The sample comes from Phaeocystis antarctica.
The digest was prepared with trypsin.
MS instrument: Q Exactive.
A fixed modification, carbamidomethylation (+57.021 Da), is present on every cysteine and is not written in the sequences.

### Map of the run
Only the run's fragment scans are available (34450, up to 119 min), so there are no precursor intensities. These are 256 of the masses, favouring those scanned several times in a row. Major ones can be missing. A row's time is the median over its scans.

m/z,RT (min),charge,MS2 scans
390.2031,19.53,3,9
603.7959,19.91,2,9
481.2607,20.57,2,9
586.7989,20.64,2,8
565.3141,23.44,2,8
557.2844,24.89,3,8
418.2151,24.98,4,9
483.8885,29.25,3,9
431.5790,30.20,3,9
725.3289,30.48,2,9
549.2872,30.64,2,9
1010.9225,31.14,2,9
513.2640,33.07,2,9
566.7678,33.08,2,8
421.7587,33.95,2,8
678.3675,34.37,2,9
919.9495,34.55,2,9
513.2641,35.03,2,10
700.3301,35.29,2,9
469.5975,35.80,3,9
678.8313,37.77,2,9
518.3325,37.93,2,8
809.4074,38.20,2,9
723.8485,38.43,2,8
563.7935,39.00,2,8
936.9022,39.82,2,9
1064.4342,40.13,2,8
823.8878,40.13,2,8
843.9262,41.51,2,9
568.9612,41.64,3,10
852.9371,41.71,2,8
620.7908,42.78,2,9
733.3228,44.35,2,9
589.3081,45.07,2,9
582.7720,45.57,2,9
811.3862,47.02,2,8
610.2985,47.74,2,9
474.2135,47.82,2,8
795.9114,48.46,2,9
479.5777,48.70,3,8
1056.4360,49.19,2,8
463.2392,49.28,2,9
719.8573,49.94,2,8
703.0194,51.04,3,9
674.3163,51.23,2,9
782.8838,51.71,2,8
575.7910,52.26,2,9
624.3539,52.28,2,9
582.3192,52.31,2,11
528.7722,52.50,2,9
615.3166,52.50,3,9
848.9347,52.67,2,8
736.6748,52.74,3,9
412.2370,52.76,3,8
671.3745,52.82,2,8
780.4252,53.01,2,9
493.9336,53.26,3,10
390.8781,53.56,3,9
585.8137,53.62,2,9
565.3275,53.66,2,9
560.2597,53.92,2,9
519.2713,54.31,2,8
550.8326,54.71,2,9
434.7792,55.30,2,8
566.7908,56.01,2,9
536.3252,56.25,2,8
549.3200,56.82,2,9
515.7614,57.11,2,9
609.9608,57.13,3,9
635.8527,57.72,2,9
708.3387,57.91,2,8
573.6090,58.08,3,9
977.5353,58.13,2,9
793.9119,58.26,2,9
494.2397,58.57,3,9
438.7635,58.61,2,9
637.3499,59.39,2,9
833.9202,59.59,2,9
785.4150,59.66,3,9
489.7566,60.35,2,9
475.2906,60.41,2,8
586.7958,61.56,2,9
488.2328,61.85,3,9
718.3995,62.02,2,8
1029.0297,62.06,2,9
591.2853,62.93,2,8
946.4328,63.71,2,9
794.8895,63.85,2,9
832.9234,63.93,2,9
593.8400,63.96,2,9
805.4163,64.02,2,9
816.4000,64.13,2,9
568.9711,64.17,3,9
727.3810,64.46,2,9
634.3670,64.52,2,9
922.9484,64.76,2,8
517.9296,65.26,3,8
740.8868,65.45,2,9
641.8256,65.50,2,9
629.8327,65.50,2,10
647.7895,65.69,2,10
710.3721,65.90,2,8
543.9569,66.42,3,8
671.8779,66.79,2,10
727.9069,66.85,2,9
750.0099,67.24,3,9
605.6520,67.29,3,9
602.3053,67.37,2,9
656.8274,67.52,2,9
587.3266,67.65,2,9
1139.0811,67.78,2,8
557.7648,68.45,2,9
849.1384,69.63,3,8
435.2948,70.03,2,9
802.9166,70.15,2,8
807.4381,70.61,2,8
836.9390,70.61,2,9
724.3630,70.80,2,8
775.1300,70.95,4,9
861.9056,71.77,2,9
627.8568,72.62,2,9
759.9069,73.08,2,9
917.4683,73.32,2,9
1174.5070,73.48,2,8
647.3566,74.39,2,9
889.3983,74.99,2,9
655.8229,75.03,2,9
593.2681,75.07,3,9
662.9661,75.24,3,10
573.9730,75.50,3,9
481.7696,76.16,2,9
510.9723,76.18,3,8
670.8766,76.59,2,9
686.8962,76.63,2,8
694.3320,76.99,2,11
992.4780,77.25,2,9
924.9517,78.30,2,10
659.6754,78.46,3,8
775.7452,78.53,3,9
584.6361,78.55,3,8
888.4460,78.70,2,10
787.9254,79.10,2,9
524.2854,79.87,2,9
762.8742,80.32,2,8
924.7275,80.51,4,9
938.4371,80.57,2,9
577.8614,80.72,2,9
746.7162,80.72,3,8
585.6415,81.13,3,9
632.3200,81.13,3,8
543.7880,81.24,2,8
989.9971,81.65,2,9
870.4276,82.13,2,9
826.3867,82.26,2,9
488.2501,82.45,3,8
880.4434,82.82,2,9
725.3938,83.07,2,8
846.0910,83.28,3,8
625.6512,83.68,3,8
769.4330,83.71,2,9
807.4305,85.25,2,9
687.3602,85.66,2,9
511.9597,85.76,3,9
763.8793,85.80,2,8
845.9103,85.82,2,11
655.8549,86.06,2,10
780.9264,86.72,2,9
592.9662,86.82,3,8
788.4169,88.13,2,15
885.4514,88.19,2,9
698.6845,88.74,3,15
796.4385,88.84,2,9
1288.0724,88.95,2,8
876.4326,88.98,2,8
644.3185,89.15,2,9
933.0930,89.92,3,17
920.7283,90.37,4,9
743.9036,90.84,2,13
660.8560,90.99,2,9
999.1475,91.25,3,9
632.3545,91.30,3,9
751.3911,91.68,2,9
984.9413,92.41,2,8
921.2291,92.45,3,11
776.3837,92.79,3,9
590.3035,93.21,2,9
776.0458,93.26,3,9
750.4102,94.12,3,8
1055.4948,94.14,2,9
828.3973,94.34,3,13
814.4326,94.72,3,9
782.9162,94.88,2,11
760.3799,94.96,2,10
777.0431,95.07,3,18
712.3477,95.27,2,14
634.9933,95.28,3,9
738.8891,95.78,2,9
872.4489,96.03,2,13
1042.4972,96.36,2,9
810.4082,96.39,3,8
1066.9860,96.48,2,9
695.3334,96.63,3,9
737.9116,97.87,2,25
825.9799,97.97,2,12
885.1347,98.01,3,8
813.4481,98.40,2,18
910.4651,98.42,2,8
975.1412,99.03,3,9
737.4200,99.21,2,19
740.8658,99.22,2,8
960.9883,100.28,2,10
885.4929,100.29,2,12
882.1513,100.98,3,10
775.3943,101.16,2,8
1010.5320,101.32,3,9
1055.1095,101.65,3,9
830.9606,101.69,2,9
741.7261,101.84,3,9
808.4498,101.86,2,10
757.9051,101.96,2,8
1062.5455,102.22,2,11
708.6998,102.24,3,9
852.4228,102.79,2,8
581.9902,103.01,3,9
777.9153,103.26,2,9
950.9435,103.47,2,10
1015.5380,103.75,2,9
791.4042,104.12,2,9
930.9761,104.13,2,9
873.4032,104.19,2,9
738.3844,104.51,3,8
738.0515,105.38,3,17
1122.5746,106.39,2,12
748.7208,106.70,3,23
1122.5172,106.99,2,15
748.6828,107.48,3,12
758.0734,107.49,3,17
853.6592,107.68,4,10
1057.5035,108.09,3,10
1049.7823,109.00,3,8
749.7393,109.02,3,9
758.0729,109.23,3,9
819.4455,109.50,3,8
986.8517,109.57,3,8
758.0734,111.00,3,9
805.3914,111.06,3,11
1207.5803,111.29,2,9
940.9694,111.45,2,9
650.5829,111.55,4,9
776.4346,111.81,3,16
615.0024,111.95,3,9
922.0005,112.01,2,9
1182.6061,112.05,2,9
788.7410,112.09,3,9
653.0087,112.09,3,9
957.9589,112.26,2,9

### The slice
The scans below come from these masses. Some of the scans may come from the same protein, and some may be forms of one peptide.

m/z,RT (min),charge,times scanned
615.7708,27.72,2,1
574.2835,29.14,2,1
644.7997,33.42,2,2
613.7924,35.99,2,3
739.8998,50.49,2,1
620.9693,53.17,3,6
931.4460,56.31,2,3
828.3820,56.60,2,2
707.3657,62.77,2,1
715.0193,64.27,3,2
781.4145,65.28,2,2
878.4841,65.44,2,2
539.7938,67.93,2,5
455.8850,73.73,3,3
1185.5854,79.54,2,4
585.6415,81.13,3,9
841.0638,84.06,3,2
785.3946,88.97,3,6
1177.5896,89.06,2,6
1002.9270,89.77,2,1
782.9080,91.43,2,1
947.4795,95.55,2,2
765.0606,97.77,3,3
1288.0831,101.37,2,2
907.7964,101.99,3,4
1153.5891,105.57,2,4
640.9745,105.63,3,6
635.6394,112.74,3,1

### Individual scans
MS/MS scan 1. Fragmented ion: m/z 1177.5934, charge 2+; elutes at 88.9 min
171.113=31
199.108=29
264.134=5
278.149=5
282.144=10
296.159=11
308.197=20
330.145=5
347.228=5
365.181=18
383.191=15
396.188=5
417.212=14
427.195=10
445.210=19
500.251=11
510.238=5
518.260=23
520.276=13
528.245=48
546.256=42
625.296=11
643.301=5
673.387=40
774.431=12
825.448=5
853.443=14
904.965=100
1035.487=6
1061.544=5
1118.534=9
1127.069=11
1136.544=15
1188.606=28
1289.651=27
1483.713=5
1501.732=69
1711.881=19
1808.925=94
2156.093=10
Rank 1: TPPSYPPIPDTPWMTPTQSLK (99%)
Source protein: Ubiquitin-like domain-containing protein (PANT1444_LOCUS358, A0A7S0H5B8)
Fragment assignments: y3 = 347.228; y6 = 673.387; y7 = 774.431; y10 = 1188.606; y11 = 1289.651; y13 = 1501.732; y15 = 1711.881; y16 = 1808.925; y16++ = 904.965; y20++ = 1127.069; b2 = 199.108; b3 = 296.159; b4 = 383.191; b5 = 546.256; b6 = 643.301; b8 = 853.443; y13-H2O = 1483.713; b3-H2O = 278.149; b4-H2O = 365.181; b5-H2O = 528.245; b6-H2O = 625.296; a2 = 171.113; a5 = 518.260; a8 = 825.448; internal-PPS-H2O = 264.134; internal-PPS = 282.144; internal-PPI = 308.197; internal-MTP = 330.145; internal-PPSY = 445.210; internal-PPIPD = 520.276

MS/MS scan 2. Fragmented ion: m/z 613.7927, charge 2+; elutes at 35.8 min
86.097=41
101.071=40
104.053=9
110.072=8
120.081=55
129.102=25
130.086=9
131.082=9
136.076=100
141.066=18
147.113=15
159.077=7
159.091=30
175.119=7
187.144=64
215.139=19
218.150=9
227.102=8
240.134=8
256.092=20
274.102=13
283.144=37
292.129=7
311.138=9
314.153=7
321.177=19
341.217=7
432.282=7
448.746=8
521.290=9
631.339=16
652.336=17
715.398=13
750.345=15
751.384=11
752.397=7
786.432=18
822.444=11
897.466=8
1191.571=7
Rank 1: GTDMAVMTVSSK (99%)
Source protein: Sulfate adenylyltransferase (PANT1444_LOCUS11596, A0A7S0HQS1)
Fragment assignments: y1 = 147.113; y3 = 321.177; y5 = 521.290; y6 = 652.336; y8 = 822.444; b2 = 159.077; b3 = 274.102; y1-H2O = 129.102; y1-NH3 = 130.086; b2-H2O = 141.066; b3-H2O = 256.092; a2 = 131.082; imm. M = 104.053

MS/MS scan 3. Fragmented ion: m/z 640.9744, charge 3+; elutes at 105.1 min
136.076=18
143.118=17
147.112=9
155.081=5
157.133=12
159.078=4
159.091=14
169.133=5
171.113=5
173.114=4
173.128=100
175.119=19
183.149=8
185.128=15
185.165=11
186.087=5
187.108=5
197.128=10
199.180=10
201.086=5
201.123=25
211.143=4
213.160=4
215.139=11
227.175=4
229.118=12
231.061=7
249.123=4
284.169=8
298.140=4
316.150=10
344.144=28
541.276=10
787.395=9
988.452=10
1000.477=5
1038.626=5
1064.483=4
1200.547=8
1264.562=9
Rank 1: SIDDLIAEFTQM(ox)AADHK (90%)
Source protein: threonine--tRNA ligase (PANT1444_LOCUS21750, A0A7S0I657)
Fragment assignments: y1 = 147.112; y2 = 284.169; y5 = 541.276; y9 = 1064.483; y11 = 1264.562; b2 = 201.123; b3 = 316.150; y9-CH4SO = 1000.477; b3-H2O = 298.140; a2 = 173.128; internal-IDD = 344.144

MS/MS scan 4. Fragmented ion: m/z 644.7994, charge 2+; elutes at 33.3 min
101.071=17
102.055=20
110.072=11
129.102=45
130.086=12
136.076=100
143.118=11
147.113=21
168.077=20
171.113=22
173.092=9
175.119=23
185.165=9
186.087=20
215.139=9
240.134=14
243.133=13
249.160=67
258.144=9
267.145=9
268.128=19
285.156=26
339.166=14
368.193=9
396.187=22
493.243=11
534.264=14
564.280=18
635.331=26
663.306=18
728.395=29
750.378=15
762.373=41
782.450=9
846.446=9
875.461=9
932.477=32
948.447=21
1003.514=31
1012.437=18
Rank 1: no confident match

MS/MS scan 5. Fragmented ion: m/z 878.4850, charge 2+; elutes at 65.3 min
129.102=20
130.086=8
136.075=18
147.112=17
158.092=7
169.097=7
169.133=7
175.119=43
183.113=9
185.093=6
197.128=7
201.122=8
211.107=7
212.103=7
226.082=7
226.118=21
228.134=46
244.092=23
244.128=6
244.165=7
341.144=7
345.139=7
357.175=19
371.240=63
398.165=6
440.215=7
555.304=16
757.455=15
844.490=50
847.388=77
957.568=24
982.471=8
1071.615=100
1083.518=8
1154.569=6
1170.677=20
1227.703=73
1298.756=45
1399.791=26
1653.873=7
Rank 1: LNETAGVNLSTTALPVR (99%)
Source protein: FAD-dependent oxidoreductase domain-containing protein 1 (PANT1444_LOCUS49, A0A7S0DV94)
Fragment assignments: y1 = 175.119; y3 = 371.240; y7 = 757.455; y8 = 844.490; y9 = 957.568; y10 = 1071.615; y11 = 1170.677; y12 = 1227.703; y14 = 1399.791; b2 = 228.134; b3 = 357.175; y1-NH3 = 158.092; b2-NH3 = 211.107; b4-H2O = 440.215; internal-PV-CO = 169.133; internal-LS-H2O = 183.113; internal-PV = 197.128; internal-LS = 201.122; internal-NE-H2O = 226.082; internal-NE = 244.092; internal-NET = 345.139

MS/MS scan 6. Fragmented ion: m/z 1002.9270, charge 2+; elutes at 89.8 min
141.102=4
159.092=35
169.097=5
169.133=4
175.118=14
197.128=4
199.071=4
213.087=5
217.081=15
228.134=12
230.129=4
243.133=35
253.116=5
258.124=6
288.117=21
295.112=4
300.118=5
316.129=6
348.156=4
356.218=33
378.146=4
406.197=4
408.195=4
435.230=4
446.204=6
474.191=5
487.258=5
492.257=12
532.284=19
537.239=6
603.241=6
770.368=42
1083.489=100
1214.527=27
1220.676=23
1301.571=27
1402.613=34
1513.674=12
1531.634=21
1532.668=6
Rank 1: TDAWETSMPTDFMGPYR (99%)
Source protein: FAD-dependent oxidoreductase domain-containing protein 1 (PANT1444_LOCUS49, A0A7S0DV94)
Fragment assignments: y1 = 175.118; y3 = 435.230; y4 = 492.257; y6 = 770.368; y9 = 1083.489; y10 = 1214.527; y11 = 1301.571; y12 = 1402.613; y13 = 1531.634; b2 = 217.081; b3 = 288.117; b4 = 474.191; b5 = 603.241; y13-H2O = 1513.674; b2-H2O = 199.071; a4 = 446.204; internal-AW-CO = 230.129; internal-AW = 258.124; internal-WE = 316.129; imm. W = 159.092

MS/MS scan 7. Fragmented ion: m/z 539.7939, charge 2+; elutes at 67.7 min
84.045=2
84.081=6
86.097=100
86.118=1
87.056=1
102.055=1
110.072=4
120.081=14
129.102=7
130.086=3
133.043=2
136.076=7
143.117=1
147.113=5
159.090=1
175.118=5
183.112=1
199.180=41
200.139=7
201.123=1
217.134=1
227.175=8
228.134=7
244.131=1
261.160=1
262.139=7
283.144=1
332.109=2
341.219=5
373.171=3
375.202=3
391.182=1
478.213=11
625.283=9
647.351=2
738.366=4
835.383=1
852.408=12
Rank 1: LINLFSEDK (99%)
Source protein: Sulfate adenylyltransferase (PANT1444_LOCUS11596, A0A7S0HQS1)
Fragment assignments: y1 = 147.113; y2 = 262.139; y3 = 391.182; y4 = 478.213; y5 = 625.283; y6 = 738.366; y7 = 852.408; b2 = 227.175; b3 = 341.219; y1-H2O = 129.102; y1-NH3 = 130.086; y2-H2O = 244.131; y3-H2O = 373.171; y7-NH3 = 835.383; a2 = 199.180; internal-IN-CO = 200.139; internal-IN = 228.134; internal-LF = 261.160; internal-SED = 332.109; internal-NLF = 375.202; imm. E-H2O = 84.045; imm. K-NH3 = 84.081; imm. L/I = 86.097; imm. N = 87.056; imm. E = 102.055; imm. F = 120.081

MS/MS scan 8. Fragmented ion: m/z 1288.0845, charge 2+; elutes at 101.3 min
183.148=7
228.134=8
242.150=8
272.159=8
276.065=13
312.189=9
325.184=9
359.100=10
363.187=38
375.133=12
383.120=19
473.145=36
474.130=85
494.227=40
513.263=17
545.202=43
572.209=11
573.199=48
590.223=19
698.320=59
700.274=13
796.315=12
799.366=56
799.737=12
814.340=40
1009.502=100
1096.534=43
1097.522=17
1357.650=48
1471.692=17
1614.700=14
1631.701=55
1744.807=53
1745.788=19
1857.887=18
Rank 1: QSCDVQLLCNGGFSPLTGFMSEK (99%)
Source protein: Sulfate adenylyltransferase (PANT1444_LOCUS11596, A0A7S0HQS1)
Fragment assignments: y3 = 363.187; y4 = 494.227; y6 = 698.320; y7 = 799.366; y9 = 1009.502; y10 = 1096.534; y13 = 1357.650; y14 = 1471.692; y15 = 1631.701; y16 = 1744.807; y17 = 1857.887; b5 = 590.223; y15-NH3 = 1614.700; b3-NH3 = 359.100; b4-H2O = 473.145; b4-NH3 = 474.130; b5-H2O = 572.209; b5-NH3 = 573.199; b6-H2O = 700.274; b7-NH3 = 814.340; internal-VQ = 228.134; internal-QL = 242.150; internal-LTG = 272.159; internal-CD = 276.065; internal-CDV = 375.133

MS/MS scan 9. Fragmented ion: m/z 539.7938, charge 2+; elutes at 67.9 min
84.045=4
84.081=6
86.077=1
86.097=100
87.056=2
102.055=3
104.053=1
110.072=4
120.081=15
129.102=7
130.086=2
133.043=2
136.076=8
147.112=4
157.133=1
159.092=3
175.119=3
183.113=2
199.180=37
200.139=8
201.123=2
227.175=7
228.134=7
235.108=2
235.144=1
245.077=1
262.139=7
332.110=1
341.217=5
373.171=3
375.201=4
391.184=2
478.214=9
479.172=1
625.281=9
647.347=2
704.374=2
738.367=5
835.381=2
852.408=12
The same precursor as scan 7 and at about the same time. Shared peaks include scan 7's b3, y1, y2, y3, y4, y5, y6 and y7.
Rank 1: LINLFSEDK (99%)
Source protein: Sulfate adenylyltransferase (PANT1444_LOCUS11596, A0A7S0HQS1)
Fragment assignments: y1 = 147.112; y2 = 262.139; y3 = 391.184; y4 = 478.214; y5 = 625.281; y6 = 738.367; y7 = 852.408; b2 = 227.175; b3 = 341.217; y1-H2O = 129.102; y1-NH3 = 130.086; y3-H2O = 373.171; y7-NH3 = 835.381; a2 = 199.180; internal-IN-CO = 200.139; internal-IN = 228.134; internal-FS = 235.108; internal-ED = 245.077; internal-SED = 332.110; internal-NLF = 375.201; imm. E-H2O = 84.045; imm. K-NH3 = 84.081; imm. L/I = 86.097; imm. N = 87.056; imm. E = 102.055; imm. F = 120.081

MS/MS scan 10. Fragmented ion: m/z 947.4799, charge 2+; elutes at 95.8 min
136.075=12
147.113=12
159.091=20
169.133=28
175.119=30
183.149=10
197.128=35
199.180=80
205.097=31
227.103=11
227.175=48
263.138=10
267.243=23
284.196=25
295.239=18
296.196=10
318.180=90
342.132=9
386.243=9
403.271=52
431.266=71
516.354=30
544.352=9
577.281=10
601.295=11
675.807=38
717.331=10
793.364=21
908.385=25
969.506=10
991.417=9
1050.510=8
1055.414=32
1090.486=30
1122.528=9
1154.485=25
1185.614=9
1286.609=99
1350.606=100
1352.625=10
Rank 1: LIFGLPVVM(ox)DTDDDSIK (99%)
Source protein: Sulfate adenylyltransferase (PANT1444_LOCUS11596, A0A7S0HQS1)
Fragment assignments: y1 = 147.113; y5 = 577.281; y7 = 793.364; y8 = 908.385; y9 = 1055.414; y10 = 1154.485; y12 = 1350.606; y12++ = 675.807; b2 = 227.175; b4 = 431.266; b5 = 544.352; y9-CH4SO = 991.417; y10-CH4SO = 1090.486; y12-CH4SO = 1286.609; a2 = 199.180; a4 = 403.271; a5 = 516.354; internal-PV-CO = 169.133; internal-PV = 197.128; internal-FG = 205.097; internal-PVV = 296.196; internal-IFG = 318.180

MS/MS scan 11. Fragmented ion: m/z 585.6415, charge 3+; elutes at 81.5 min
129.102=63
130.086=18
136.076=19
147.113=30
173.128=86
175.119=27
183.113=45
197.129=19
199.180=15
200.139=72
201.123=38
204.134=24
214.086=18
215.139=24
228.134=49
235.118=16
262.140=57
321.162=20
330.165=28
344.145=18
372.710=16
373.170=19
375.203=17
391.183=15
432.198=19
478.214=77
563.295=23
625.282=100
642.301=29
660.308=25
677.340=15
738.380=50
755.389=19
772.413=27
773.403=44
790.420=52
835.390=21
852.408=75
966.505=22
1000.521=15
Compared with scan 7, the neutral mass is about 676.33 Da heavier. The peaks in common include scan 7's y1, y2, y3, y4, y5 and y7.
Rank 1: QVPHGGTLINLFSEDK (99%)
Source protein: Sulfate adenylyltransferase (PANT1444_LOCUS11596, A0A7S0HQS1)
Fragment assignments: y1 = 147.113; y2 = 262.140; y3 = 391.183; y4 = 478.214; y5 = 625.282; y7 = 852.408; b2 = 228.134; b7 = 677.340; b8 = 790.420; y1-H2O = 129.102; y1-NH3 = 130.086; y3-H2O = 373.170; y7-NH3 = 835.390; y14-H2O++ = 755.389; b7-NH3 = 660.308; b7-H2O++ = 330.165; b8-H2O = 772.413; b10-NH3 = 1000.521; a2 = 200.139; internal-VP = 197.129; internal-TL = 215.139; internal-PH = 235.118; internal-NLF = 375.203; internal-PHGGTL = 563.295

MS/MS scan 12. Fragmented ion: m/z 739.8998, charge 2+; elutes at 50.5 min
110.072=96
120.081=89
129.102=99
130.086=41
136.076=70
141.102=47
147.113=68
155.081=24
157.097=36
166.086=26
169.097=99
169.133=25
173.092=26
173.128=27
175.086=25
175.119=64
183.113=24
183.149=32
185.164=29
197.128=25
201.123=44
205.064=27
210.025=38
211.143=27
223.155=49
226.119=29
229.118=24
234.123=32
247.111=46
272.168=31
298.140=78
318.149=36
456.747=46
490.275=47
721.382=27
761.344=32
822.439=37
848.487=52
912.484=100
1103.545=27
Rank 1: GVLPAEPPVEPVM(ox)K (90%)
Source protein: (d)CMP kinase (PANT1444_LOCUS16322, A0A7S0HVR3)
Fragment assignments: y1 = 147.113; y4 = 490.275; y8 = 912.484; y8++ = 456.747; b2 = 157.097; y1-NH3 = 130.086; y8-CH4SO = 848.487; a2 = 129.102; internal-PAE = 298.140

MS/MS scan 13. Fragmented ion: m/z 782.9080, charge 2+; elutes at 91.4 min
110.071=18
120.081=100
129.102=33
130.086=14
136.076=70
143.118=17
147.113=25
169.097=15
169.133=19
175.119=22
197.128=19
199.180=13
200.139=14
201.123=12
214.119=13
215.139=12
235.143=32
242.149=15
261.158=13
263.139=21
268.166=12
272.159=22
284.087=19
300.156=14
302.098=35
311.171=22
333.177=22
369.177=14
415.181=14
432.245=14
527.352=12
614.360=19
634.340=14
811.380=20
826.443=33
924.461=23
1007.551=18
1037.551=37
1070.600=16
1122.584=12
Rank 1: EGDLILLSEYVGEK (99%)
Source protein: 20 kDa chaperonin, chloroplastic (PANT1444_LOCUS5317, A0A7S0E8L6)
Fragment assignments: y1 = 147.113; y3 = 333.177; y4 = 432.245; y7 = 811.380; y8 = 924.461; y9 = 1037.551; b3 = 302.098; b4 = 415.181; y1-H2O = 129.102; y1-NH3 = 130.086; b3-H2O = 284.087; imm. Y = 136.076

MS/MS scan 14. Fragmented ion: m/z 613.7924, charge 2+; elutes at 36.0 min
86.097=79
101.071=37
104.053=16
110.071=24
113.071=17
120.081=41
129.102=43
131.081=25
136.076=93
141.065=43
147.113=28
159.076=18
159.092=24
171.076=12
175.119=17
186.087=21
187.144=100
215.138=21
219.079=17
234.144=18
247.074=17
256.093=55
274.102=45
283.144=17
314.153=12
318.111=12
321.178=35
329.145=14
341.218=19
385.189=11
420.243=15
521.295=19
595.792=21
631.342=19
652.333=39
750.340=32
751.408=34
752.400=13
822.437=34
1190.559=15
Same precursor as scan 2 and at about the same time. The peaks in common include that scan's b2, b3, y1, y3, y5, y6 and y8.
Rank 1: GTDMAVMTVSSK (99%)
Source protein: Sulfate adenylyltransferase (PANT1444_LOCUS11596, A0A7S0HQS1)
Fragment assignments: y1 = 147.113; y2 = 234.144; y3 = 321.178; y4 = 420.243; y5 = 521.295; y6 = 652.333; y7 = 751.408; y8 = 822.437; b2 = 159.076; b3 = 274.102; y1-H2O = 129.102; b2-H2O = 141.065; b3-H2O = 256.093; a2 = 131.081; internal-DMA = 318.111; imm. M = 104.053

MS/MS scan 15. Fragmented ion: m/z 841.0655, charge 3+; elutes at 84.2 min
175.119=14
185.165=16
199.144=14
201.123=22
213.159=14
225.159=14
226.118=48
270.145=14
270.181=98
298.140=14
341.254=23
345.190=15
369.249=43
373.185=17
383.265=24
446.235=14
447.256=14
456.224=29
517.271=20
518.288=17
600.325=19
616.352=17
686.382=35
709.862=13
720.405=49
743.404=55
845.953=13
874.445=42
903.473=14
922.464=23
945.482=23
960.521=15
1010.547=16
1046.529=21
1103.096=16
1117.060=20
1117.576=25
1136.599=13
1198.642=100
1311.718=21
Rank 1: LEEQCSWAVPGAFTAMGPAAGTAAK (90%)
Source protein: Peptidase C1A papain C-terminal domain-containing protein (PANT1444_LOCUS11205, A0A7S0ENQ6)
Fragment assignments: y5 = 447.256; y6 = 518.288; y8 = 686.382; y9 = 743.404; y10 = 874.445; y11 = 945.482; y12 = 1046.529; y16++ = 709.862; y2-NH3 = 201.123; y20-H2O++ = 922.464; internal-PGA = 226.118; internal-PGAF = 373.185

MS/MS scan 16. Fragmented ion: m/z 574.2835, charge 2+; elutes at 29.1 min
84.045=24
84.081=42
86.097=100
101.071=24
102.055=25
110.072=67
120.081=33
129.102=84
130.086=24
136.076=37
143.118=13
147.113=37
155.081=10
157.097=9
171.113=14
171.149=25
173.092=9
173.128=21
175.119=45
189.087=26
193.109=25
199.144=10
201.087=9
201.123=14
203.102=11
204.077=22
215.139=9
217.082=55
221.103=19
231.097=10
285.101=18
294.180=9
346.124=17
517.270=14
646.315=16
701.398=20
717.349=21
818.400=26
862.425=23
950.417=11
Rank 1: SELTAEAEAAR (99%)
Source protein: Uncharacterized protein (PANT1444_LOCUS2662, A0A7S0HBP8)
Fragment assignments: y1 = 175.119; y5 = 517.270; y6 = 646.315; y7 = 717.349; y8 = 818.400; b2 = 217.082; a2 = 189.087; imm. E-H2O = 84.045; imm. L/I = 86.097; imm. E = 102.055

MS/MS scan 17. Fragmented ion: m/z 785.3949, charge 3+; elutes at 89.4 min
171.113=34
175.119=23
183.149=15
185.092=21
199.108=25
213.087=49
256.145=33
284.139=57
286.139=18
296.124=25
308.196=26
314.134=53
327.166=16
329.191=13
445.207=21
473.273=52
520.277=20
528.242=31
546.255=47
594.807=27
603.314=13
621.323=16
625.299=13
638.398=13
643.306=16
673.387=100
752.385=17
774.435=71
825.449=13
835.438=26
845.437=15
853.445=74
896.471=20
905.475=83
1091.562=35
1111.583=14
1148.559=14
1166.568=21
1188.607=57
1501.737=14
Same neutral mass as scan 1, at another charge and at about the same time. The peaks in common include scan 1's b2, b5, b6, b8, y6, y7, y10 and y13.
Rank 1: TPPSYPPIPDTPWMTPTQSLK (90%)
Source protein: Ubiquitin-like domain-containing protein (PANT1444_LOCUS358, A0A7S0H5B8)
Fragment assignments: y6 = 673.387; y7 = 774.435; y8 = 905.475; y9 = 1091.562; y10 = 1188.607; y10++ = 594.807; y13 = 1501.737; b2 = 199.108; b5 = 546.255; b6 = 643.306; b8 = 853.445; b11 = 1166.568; b5-H2O = 528.242; b6-H2O = 625.299; b8-H2O = 835.438; b11-H2O = 1148.559; a2 = 171.113; a8 = 825.449; internal-PS = 185.092; internal-PD = 213.087; internal-PW-CO = 256.145; internal-PW = 284.139; internal-PDT-H2O = 296.124; internal-PPI = 308.196; internal-PDT = 314.134; internal-PTQ = 327.166; internal-PPSY = 445.207; internal-PPIPD = 520.277; internal-PPIPDT = 621.323

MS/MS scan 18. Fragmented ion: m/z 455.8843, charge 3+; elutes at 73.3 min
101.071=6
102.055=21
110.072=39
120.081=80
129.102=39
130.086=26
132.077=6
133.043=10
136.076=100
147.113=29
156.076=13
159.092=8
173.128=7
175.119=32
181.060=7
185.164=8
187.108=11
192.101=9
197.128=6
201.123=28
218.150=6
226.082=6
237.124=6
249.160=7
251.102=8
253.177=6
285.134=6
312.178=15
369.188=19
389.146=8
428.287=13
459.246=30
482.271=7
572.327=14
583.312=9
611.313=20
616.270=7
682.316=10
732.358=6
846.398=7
Rank 1: QDYLNCLFHR (99%)
Source protein: FAD-dependent oxidoreductase domain-containing protein 1 (PANT1444_LOCUS49, A0A7S0DV94)
Fragment assignments: y1 = 175.119; y2 = 312.178; y3 = 459.246; y4 = 572.327; y5 = 732.358; y6 = 846.398; b2-H2O = 226.082; b3-H2O = 389.146; b5-H2O = 616.270; a1 = 101.071; internal-FH = 285.134; imm. H = 110.072; imm. F = 120.081; imm. C(cam) = 133.043; imm. Y = 136.076

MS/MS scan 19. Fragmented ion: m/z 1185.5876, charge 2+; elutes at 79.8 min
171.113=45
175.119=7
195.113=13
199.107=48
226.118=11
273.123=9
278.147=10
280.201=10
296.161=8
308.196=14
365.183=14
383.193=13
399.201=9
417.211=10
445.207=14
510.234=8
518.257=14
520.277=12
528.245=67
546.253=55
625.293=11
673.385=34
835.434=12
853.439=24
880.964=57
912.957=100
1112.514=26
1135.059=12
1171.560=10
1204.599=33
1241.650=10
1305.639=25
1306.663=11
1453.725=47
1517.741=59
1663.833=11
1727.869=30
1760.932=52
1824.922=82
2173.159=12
Relative to scan 1, the neutral mass is about 15.99 Da heavier. Shared peaks include scan 1's b2, b3, b4, b5, b8 and y6. Shifted by that mass: scan 1's y10 to 1204.599, y11 to 1305.639, y13 to 1517.741, y15 to 1727.869, y16 to 1824.922.
Rank 1: TPPSYPPIPDTPWM(ox)TPTQSLK (99%)
Source protein: Ubiquitin-like domain-containing protein (PANT1444_LOCUS358, A0A7S0H5B8)
Fragment assignments: y6 = 673.385; y10 = 1204.599; y11 = 1305.639; y13 = 1517.741; y15 = 1727.869; y16 = 1824.922; y16++ = 912.957; y20++ = 1135.059; b2 = 199.107; b3 = 296.161; b4 = 383.193; b5 = 546.253; b8 = 853.439; y11-CH4SO = 1241.650; y13-CH4SO = 1453.725; y16-CH4SO++ = 880.964; b3-H2O = 278.147; b4-H2O = 365.183; b5-H2O = 528.245; b6-H2O = 625.293; b8-H2O = 835.434; a2 = 171.113; a5 = 518.257; internal-PP = 195.113; internal-PPI = 308.196; internal-PPSY = 445.207; internal-PPIPD = 520.277

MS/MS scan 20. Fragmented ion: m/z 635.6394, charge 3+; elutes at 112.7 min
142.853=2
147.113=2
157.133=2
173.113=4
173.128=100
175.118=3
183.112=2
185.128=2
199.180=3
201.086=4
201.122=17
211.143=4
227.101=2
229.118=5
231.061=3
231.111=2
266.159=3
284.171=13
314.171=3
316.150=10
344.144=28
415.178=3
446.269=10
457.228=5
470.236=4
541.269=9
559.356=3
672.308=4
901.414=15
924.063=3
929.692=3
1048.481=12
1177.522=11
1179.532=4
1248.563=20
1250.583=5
Compared with scan 3, this peptide measures about 16.00 Da lighter. Shared peaks include scan 3's b2, b3, y1, y2 and y5. Shifted by that mass: that scan's y9 to 1048.481, y11 to 1248.563.
Rank 1: SIDDLIAEFTQMAADHK (99%)
Source protein: threonine--tRNA ligase (PANT1444_LOCUS21750, A0A7S0I657)
Fragment assignments: y1 = 147.113; y2 = 284.171; y4 = 470.236; y5 = 541.269; y6 = 672.308; y8 = 901.414; y9 = 1048.481; y10 = 1177.522; y11 = 1248.563; b2 = 201.122; b3 = 316.150; y2-H2O = 266.159; b2-H2O = 183.112; a2 = 173.128; internal-IA-CO = 157.133; internal-IA = 185.128; internal-AE = 201.086; internal-ID = 229.118; internal-DD = 231.061; internal-IAE = 314.171; internal-IDD = 344.144; internal-IDDL = 457.228

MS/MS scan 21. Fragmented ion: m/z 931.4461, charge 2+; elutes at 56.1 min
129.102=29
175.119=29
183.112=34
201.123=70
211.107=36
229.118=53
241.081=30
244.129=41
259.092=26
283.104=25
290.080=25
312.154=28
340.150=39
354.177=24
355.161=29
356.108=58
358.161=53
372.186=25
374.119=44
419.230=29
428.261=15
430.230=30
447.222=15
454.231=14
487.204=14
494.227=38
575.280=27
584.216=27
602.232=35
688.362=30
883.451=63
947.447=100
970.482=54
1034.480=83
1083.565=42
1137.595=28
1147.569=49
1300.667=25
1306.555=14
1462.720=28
Rank 1: ECLSAYGTATIEHPGVR with an M+1 precursor (60%); else other (40%)
Source protein: Sulfate adenylyltransferase (PANT1444_LOCUS11596, A0A7S0HQS1), if the peptide is right
Fragment assignments: y1 = 175.119; y4 = 428.261; y11 = 1137.595; y12 = 1300.667; b2 = 290.080

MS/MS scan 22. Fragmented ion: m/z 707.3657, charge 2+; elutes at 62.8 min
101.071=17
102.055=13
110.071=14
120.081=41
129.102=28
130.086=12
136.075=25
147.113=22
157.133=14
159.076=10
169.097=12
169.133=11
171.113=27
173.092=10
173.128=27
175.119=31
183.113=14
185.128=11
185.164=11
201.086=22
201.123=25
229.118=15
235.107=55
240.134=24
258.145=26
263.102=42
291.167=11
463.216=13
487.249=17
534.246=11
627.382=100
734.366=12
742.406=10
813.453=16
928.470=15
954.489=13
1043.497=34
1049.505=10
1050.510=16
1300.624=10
Rank 1: IGSLDDADPELLR (99%)
Source protein: Putative ABC transporter (ycf24, G9FI48)
Fragment assignments: y1 = 175.119; y5 = 627.382; y6 = 742.406; y7 = 813.453; y8 = 928.470; y9 = 1043.497; y12 = 1300.624; b2 = 171.113; b3 = 258.145; b3-H2O = 240.134; imm. E = 102.055

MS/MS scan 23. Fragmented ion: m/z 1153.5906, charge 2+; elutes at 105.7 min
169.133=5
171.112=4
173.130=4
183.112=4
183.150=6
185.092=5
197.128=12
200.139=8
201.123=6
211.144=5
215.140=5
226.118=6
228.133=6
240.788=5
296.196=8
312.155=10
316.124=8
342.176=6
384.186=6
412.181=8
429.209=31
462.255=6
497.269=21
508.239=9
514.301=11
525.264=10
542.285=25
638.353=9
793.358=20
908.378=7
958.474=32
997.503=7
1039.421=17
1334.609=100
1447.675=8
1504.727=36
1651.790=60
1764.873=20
Rank 1: LSNNLIFGLPVVMDTDDDSIK (90%)
Source protein: Sulfate adenylyltransferase (PANT1444_LOCUS11596, A0A7S0HQS1)
Fragment assignments: y4 = 462.255; y7 = 793.358; y8 = 908.378; y9 = 1039.421; y12 = 1334.609; y13 = 1447.675; y14 = 1504.727; y15 = 1651.790; y16 = 1764.873; b2 = 201.123; b4 = 429.209; b5 = 542.285; b2-H2O = 183.112; b4-NH3 = 412.181; b5-NH3 = 525.264; b6-NH3 = 638.353; a2 = 173.130; a5 = 514.301; internal-PV-CO = 169.133; internal-GL = 171.112; internal-LP-CO = 183.150; internal-PV = 197.128; internal-NL-CO = 200.139; internal-LP = 211.144; internal-NL = 228.133; internal-PVV = 296.196; internal-SNN = 316.124; internal-NNL = 342.176

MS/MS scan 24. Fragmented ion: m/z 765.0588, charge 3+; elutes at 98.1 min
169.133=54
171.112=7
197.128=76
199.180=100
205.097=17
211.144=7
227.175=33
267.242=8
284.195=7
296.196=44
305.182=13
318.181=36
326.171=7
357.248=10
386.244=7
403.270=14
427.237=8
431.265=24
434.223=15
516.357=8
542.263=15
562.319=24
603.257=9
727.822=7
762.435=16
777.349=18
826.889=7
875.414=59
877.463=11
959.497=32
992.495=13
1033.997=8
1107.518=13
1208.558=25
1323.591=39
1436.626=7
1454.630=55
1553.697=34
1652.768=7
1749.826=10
Compared with scan 10, this peptide measures about 399.21 Da heavier. The peaks in common include scan 10's b2 and b4. Shifted by that mass, divided by the ion's charge: scan 10's y9 to 1454.630 (y13 here), y10 to 1553.697 (y14 here), y12 to 1749.826 (y16 here), y12++ to 875.414 (y16++ here).
Rank 1: LIFGLPVVMDTDDDSIKEGTK (99%)
Source protein: Sulfate adenylyltransferase (PANT1444_LOCUS11596, A0A7S0HQS1)
Fragment assignments: y3 = 305.182; y4 = 434.223; y5 = 562.319; y7 = 762.435; y8 = 877.463; y9 = 992.495; y10 = 1107.518; y11 = 1208.558; y12 = 1323.591; y13 = 1454.630; y13++ = 727.822; y14 = 1553.697; y14++ = 777.349; y15 = 1652.768; y15++ = 826.889; y16 = 1749.826; y16++ = 875.414; y19++ = 1033.997; b2 = 227.175; b4 = 431.265; y13-H2O = 1436.626; a2 = 199.180; a4 = 403.270; internal-PV-CO = 169.133; internal-GL = 171.112; internal-PV = 197.128; internal-FG = 205.097; internal-LP = 211.144; internal-PVV = 296.196; internal-IFG = 318.181; internal-PVVM = 427.237; internal-PVVMD = 542.263

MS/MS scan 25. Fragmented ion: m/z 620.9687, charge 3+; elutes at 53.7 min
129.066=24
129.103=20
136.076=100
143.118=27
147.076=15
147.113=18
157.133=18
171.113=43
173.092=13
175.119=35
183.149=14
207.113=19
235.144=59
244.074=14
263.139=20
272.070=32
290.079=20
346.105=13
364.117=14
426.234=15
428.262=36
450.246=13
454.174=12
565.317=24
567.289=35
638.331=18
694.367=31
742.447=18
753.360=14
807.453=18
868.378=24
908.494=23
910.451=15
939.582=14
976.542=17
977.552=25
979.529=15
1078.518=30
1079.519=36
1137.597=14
Rank 1: ECLSAYGTATIEHPGVR (99%)
Source protein: Sulfate adenylyltransferase (PANT1444_LOCUS11596, A0A7S0HQS1)
Fragment assignments: y1 = 175.119; y4 = 428.262; y5 = 565.317; y6 = 694.367; y7 = 807.453; y8 = 908.494; y9 = 979.529; y11 = 1137.597; b2 = 290.079; b2-H2O = 272.070; imm. Y = 136.076

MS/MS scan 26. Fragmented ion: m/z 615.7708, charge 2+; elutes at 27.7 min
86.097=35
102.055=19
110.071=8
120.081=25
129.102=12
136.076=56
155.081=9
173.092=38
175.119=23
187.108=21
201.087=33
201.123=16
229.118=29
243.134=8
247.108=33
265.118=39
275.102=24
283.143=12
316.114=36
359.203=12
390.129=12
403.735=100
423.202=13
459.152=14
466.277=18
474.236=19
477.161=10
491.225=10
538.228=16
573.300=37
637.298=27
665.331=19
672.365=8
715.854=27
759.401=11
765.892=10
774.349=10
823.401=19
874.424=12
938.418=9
Rank 1: EYDSVVDTM(ox)R (99%)
Source protein: Sulfate adenylyltransferase (PANT1444_LOCUS11596, A0A7S0HQS1)
Fragment assignments: y1 = 175.119; y3 = 423.202; y4 = 538.228; y5 = 637.298; y7 = 823.401; y8 = 938.418; y3-CH4SO = 359.203; y5-CH4SO = 573.300; y6-CH4SO = 672.365; y7-CH4SO = 759.401; y8-CH4SO = 874.424; b2-H2O = 275.102; b3-H2O = 390.129; b4-H2O = 477.161; a1 = 102.055; a2 = 265.118; imm. Y = 136.076

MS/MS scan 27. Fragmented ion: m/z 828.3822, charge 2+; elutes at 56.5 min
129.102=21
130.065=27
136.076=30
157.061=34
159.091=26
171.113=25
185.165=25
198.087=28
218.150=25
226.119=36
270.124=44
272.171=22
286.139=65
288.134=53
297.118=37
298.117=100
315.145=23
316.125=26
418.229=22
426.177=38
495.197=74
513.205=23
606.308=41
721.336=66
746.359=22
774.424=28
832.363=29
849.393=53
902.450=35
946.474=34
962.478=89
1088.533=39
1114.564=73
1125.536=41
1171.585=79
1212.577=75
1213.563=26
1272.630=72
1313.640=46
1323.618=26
Rank 1: EWQSYLQDSTAEAK (99%)
Source protein: FAD-dependent oxidoreductase domain-containing protein 1 (PANT1444_LOCUS49, A0A7S0DV94)
Fragment assignments: y2 = 218.150; y4 = 418.229; y6 = 606.308; y7 = 721.336; y8 = 849.393; y9 = 962.478; y10 = 1125.536; y11 = 1212.577; b2 = 316.125; y1-H2O = 129.102; y8-NH3 = 832.363; b2-H2O = 298.117; b3-H2O = 426.177; b4-H2O = 513.205; a2 = 288.134; internal-WQ = 315.145; imm. Y = 136.076; imm. W = 159.091

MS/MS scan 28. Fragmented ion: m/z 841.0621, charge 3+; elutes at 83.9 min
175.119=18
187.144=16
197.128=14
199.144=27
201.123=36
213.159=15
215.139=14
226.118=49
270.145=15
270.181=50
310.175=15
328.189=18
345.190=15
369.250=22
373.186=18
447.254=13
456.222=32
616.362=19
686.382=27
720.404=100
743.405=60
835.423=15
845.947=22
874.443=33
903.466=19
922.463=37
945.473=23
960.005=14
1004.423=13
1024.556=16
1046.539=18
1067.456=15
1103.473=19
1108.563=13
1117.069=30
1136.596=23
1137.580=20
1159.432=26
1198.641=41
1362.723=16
The same precursor as scan 15 and at about the same time. Recurring here: that scan's y5, y8, y9, y10, y11 and y12.
Rank 1: LEEQCSWAVPGAFTAMGPAAGTAAK (90%)
Source protein: Peptidase C1A papain C-terminal domain-containing protein (PANT1444_LOCUS11205, A0A7S0ENQ6)
Fragment assignments: y5 = 447.254; y8 = 686.382; y9 = 743.405; y10 = 874.443; y11 = 945.473; y12 = 1046.539; b8 = 1004.423; b9 = 1103.473; y2-NH3 = 201.123; y20-H2O++ = 922.463; a2 = 215.139; internal-PGA = 226.118; internal-PGAF = 373.186

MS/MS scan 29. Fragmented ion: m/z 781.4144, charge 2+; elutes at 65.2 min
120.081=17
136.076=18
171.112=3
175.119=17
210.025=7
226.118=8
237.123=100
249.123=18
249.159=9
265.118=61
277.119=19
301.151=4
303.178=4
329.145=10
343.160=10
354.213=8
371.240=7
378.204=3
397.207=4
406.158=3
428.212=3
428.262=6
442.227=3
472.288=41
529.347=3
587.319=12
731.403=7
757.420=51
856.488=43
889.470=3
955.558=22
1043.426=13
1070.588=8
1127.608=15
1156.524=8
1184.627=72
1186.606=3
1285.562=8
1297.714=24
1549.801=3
Rank 1: TYIGGDVVGIDTPVR (99%)
Source protein: Sulfate adenylyltransferase (PANT1444_LOCUS11596, A0A7S0HQS1)
Fragment assignments: y1 = 175.119; y3 = 371.240; y4 = 472.288; y5 = 587.319; y7 = 757.420; y8 = 856.488; y9 = 955.558; y10 = 1070.588; y11 = 1127.608; y12 = 1184.627; y13 = 1297.714; b2 = 265.118; b3 = 378.204; y3-NH3 = 354.213; a2 = 237.123; internal-IG = 171.112; internal-GGDV = 329.145; internal-IGGD = 343.160; imm. Y = 136.076

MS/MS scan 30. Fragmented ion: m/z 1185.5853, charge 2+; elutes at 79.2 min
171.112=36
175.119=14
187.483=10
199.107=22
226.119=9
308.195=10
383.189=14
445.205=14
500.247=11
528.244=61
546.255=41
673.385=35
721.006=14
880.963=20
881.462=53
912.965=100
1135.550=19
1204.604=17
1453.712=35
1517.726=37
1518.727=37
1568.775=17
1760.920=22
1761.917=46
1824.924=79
Rank 1: TPPSYPPIPDTPWM(ox)TPTQSLK (35%); else TPPSYPPIPDTPW(ox)MTPTQSLK (5%); else other (60%)
Source protein: Ubiquitin-like domain-containing protein (PANT1444_LOCUS358, A0A7S0H5B8), if the peptide is right
Fragment assignments (first sequence): y6 = 673.385; y10 = 1204.604; y13 = 1517.726; y16 = 1824.924; y16++ = 912.965; b2 = 199.107; b4 = 383.189; b5 = 546.255; y16-CH4SO = 1760.920; y16-CH4SO++ = 880.963; b5-H2O = 528.244; a2 = 171.112; internal-PPI = 308.195; internal-PPSY = 445.205; y13 13C = 1518.727; y16-CH4SO 13C = 1761.917

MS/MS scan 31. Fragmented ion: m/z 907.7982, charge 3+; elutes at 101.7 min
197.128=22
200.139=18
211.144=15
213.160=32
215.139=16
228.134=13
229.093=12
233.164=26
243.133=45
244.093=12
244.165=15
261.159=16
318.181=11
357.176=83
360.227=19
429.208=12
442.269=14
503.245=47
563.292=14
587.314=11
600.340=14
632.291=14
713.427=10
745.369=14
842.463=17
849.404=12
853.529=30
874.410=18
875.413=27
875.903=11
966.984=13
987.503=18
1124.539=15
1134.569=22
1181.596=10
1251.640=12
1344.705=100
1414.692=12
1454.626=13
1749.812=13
Relative to scan 23, this peptide measures about 415.21 Da heavier. The peaks in common include that scan's b4. Moved by the same mass: scan 23's y9 to 1454.626 (y13 here), y12 to 1749.812 (y16 here).
Rank 1: LSNNLIFGLPVVMDTDDDSIKEGTK (60%); else other (40%)
Source protein: Sulfate adenylyltransferase (PANT1444_LOCUS11596, A0A7S0HQS1), if the peptide is right
Fragment assignments: y13 = 1454.626; y16 = 1749.812; y16++ = 875.413; b4 = 429.208

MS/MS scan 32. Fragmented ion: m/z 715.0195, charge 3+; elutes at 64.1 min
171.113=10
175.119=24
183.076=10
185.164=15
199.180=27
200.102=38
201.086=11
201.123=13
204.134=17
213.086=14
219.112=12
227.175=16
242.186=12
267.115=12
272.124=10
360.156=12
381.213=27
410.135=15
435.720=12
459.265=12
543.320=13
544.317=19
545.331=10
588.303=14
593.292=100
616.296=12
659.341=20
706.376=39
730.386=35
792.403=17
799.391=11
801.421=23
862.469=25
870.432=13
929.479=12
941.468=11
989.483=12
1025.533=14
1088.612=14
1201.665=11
Rank 1: RAELEAQ(deam)AAAAEERAAEEAR (55%); else other (45%)
Source protein: Uncharacterized protein (PANT1444_LOCUS2662, A0A7S0HBP8), if the peptide is right
Fragment assignments: y1 = 175.119; b7 = 799.391; b8 = 870.432; b8++ = 435.720; b9 = 941.468

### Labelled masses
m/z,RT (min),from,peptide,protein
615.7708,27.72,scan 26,EYDSVVDTM(ox)R,Sulfate adenylyltransferase (A0A7S0HQS1)
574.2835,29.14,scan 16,SELTAEAEAAR,Uncharacterized protein (A0A7S0HBP8)
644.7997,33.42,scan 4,unknown,-
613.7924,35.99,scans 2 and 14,GTDMAVMTVSSK,Sulfate adenylyltransferase (A0A7S0HQS1)
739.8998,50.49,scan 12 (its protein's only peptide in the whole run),GVLPAEPPVEPVM(ox)K,(d)CMP kinase (A0A7S0HVR3) (rests on one peptide)
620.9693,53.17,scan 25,ECLSAYGTATIEHPGVR,Sulfate adenylyltransferase (A0A7S0HQS1)
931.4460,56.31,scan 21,ECLSAYGTATIEHPGVR with an M+1 precursor (uncertain),"Sulfate adenylyltransferase (A0A7S0HQS1), if the peptide is right"
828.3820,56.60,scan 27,EWQSYLQDSTAEAK,FAD-dependent oxidoreductase domain-containing protein 1 (A0A7S0DV94)
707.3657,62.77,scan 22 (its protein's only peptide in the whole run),IGSLDDADPELLR,ycf24 (rests on one peptide)
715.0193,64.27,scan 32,RAELEAQ(deam)AAAAEERAAEEAR (uncertain),"Uncharacterized protein (A0A7S0HBP8), if the peptide is right"
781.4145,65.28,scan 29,TYIGGDVVGIDTPVR,Sulfate adenylyltransferase (A0A7S0HQS1)
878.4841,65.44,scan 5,LNETAGVNLSTTALPVR,FAD-dependent oxidoreductase domain-containing protein 1 (A0A7S0DV94)
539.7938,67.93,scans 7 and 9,LINLFSEDK,Sulfate adenylyltransferase (A0A7S0HQS1)
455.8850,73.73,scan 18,QDYLNCLFHR,FAD-dependent oxidoreductase domain-containing protein 1 (A0A7S0DV94)
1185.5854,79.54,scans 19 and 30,TPPSYPPIPDTPWM(ox)TPTQSLK,Ubiquitin-like domain-containing protein (A0A7S0H5B8)
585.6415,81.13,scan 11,QVPHGGTLINLFSEDK,Sulfate adenylyltransferase (A0A7S0HQS1)
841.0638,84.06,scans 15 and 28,LEEQCSWAVPGAFTAMGPAAGTAAK,Peptidase C1A papain C-terminal domain-containing protein (A0A7S0ENQ6)
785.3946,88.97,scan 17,TPPSYPPIPDTPWMTPTQSLK,Ubiquitin-like domain-containing protein (A0A7S0H5B8)
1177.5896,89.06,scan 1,TPPSYPPIPDTPWMTPTQSLK,Ubiquitin-like domain-containing protein (A0A7S0H5B8)
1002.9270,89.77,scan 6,TDAWETSMPTDFMGPYR,FAD-dependent oxidoreductase domain-containing protein 1 (A0A7S0DV94)
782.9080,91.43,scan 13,EGDLILLSEYVGEK,"20 kDa chaperonin, chloroplastic (A0A7S0E8L6)"
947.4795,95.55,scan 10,LIFGLPVVM(ox)DTDDDSIK,Sulfate adenylyltransferase (A0A7S0HQS1)
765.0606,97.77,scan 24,LIFGLPVVMDTDDDSIKEGTK,Sulfate adenylyltransferase (A0A7S0HQS1)
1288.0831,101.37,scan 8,QSCDVQLLCNGGFSPLTGFMSEK,Sulfate adenylyltransferase (A0A7S0HQS1)
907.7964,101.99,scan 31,LSNNLIFGLPVVMDTDDDSIKEGTK (uncertain),"Sulfate adenylyltransferase (A0A7S0HQS1), if the peptide is right"
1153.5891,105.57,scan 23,LSNNLIFGLPVVMDTDDDSIK,Sulfate adenylyltransferase (A0A7S0HQS1)
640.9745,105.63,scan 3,SIDDLIAEFTQM(ox)AADHK,threonine--tRNA ligase (A0A7S0I657)
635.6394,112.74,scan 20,SIDDLIAEFTQMAADHK,threonine--tRNA ligase (A0A7S0I657)

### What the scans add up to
- Scans 2, 7, 8, 9, 10, 11, 14, 23, 24, 25, 26 and 29: 10 peptides of Sulfate adenylyltransferase (PANT1444_LOCUS11596, A0A7S0HQS1). These scans cover residues 37-52, 69-126, 133-144, 152-168 and 177-191 of its 230 residues. Scans 21 and 31 may belong here too.
- Scans 5, 6, 18 and 27: 4 peptides of FAD-dependent oxidoreductase domain-containing protein 1 (PANT1444_LOCUS49, A0A7S0DV94). These scans cover residues 104-117, 261-277, 344-353 and 419-435 of its 447 residues.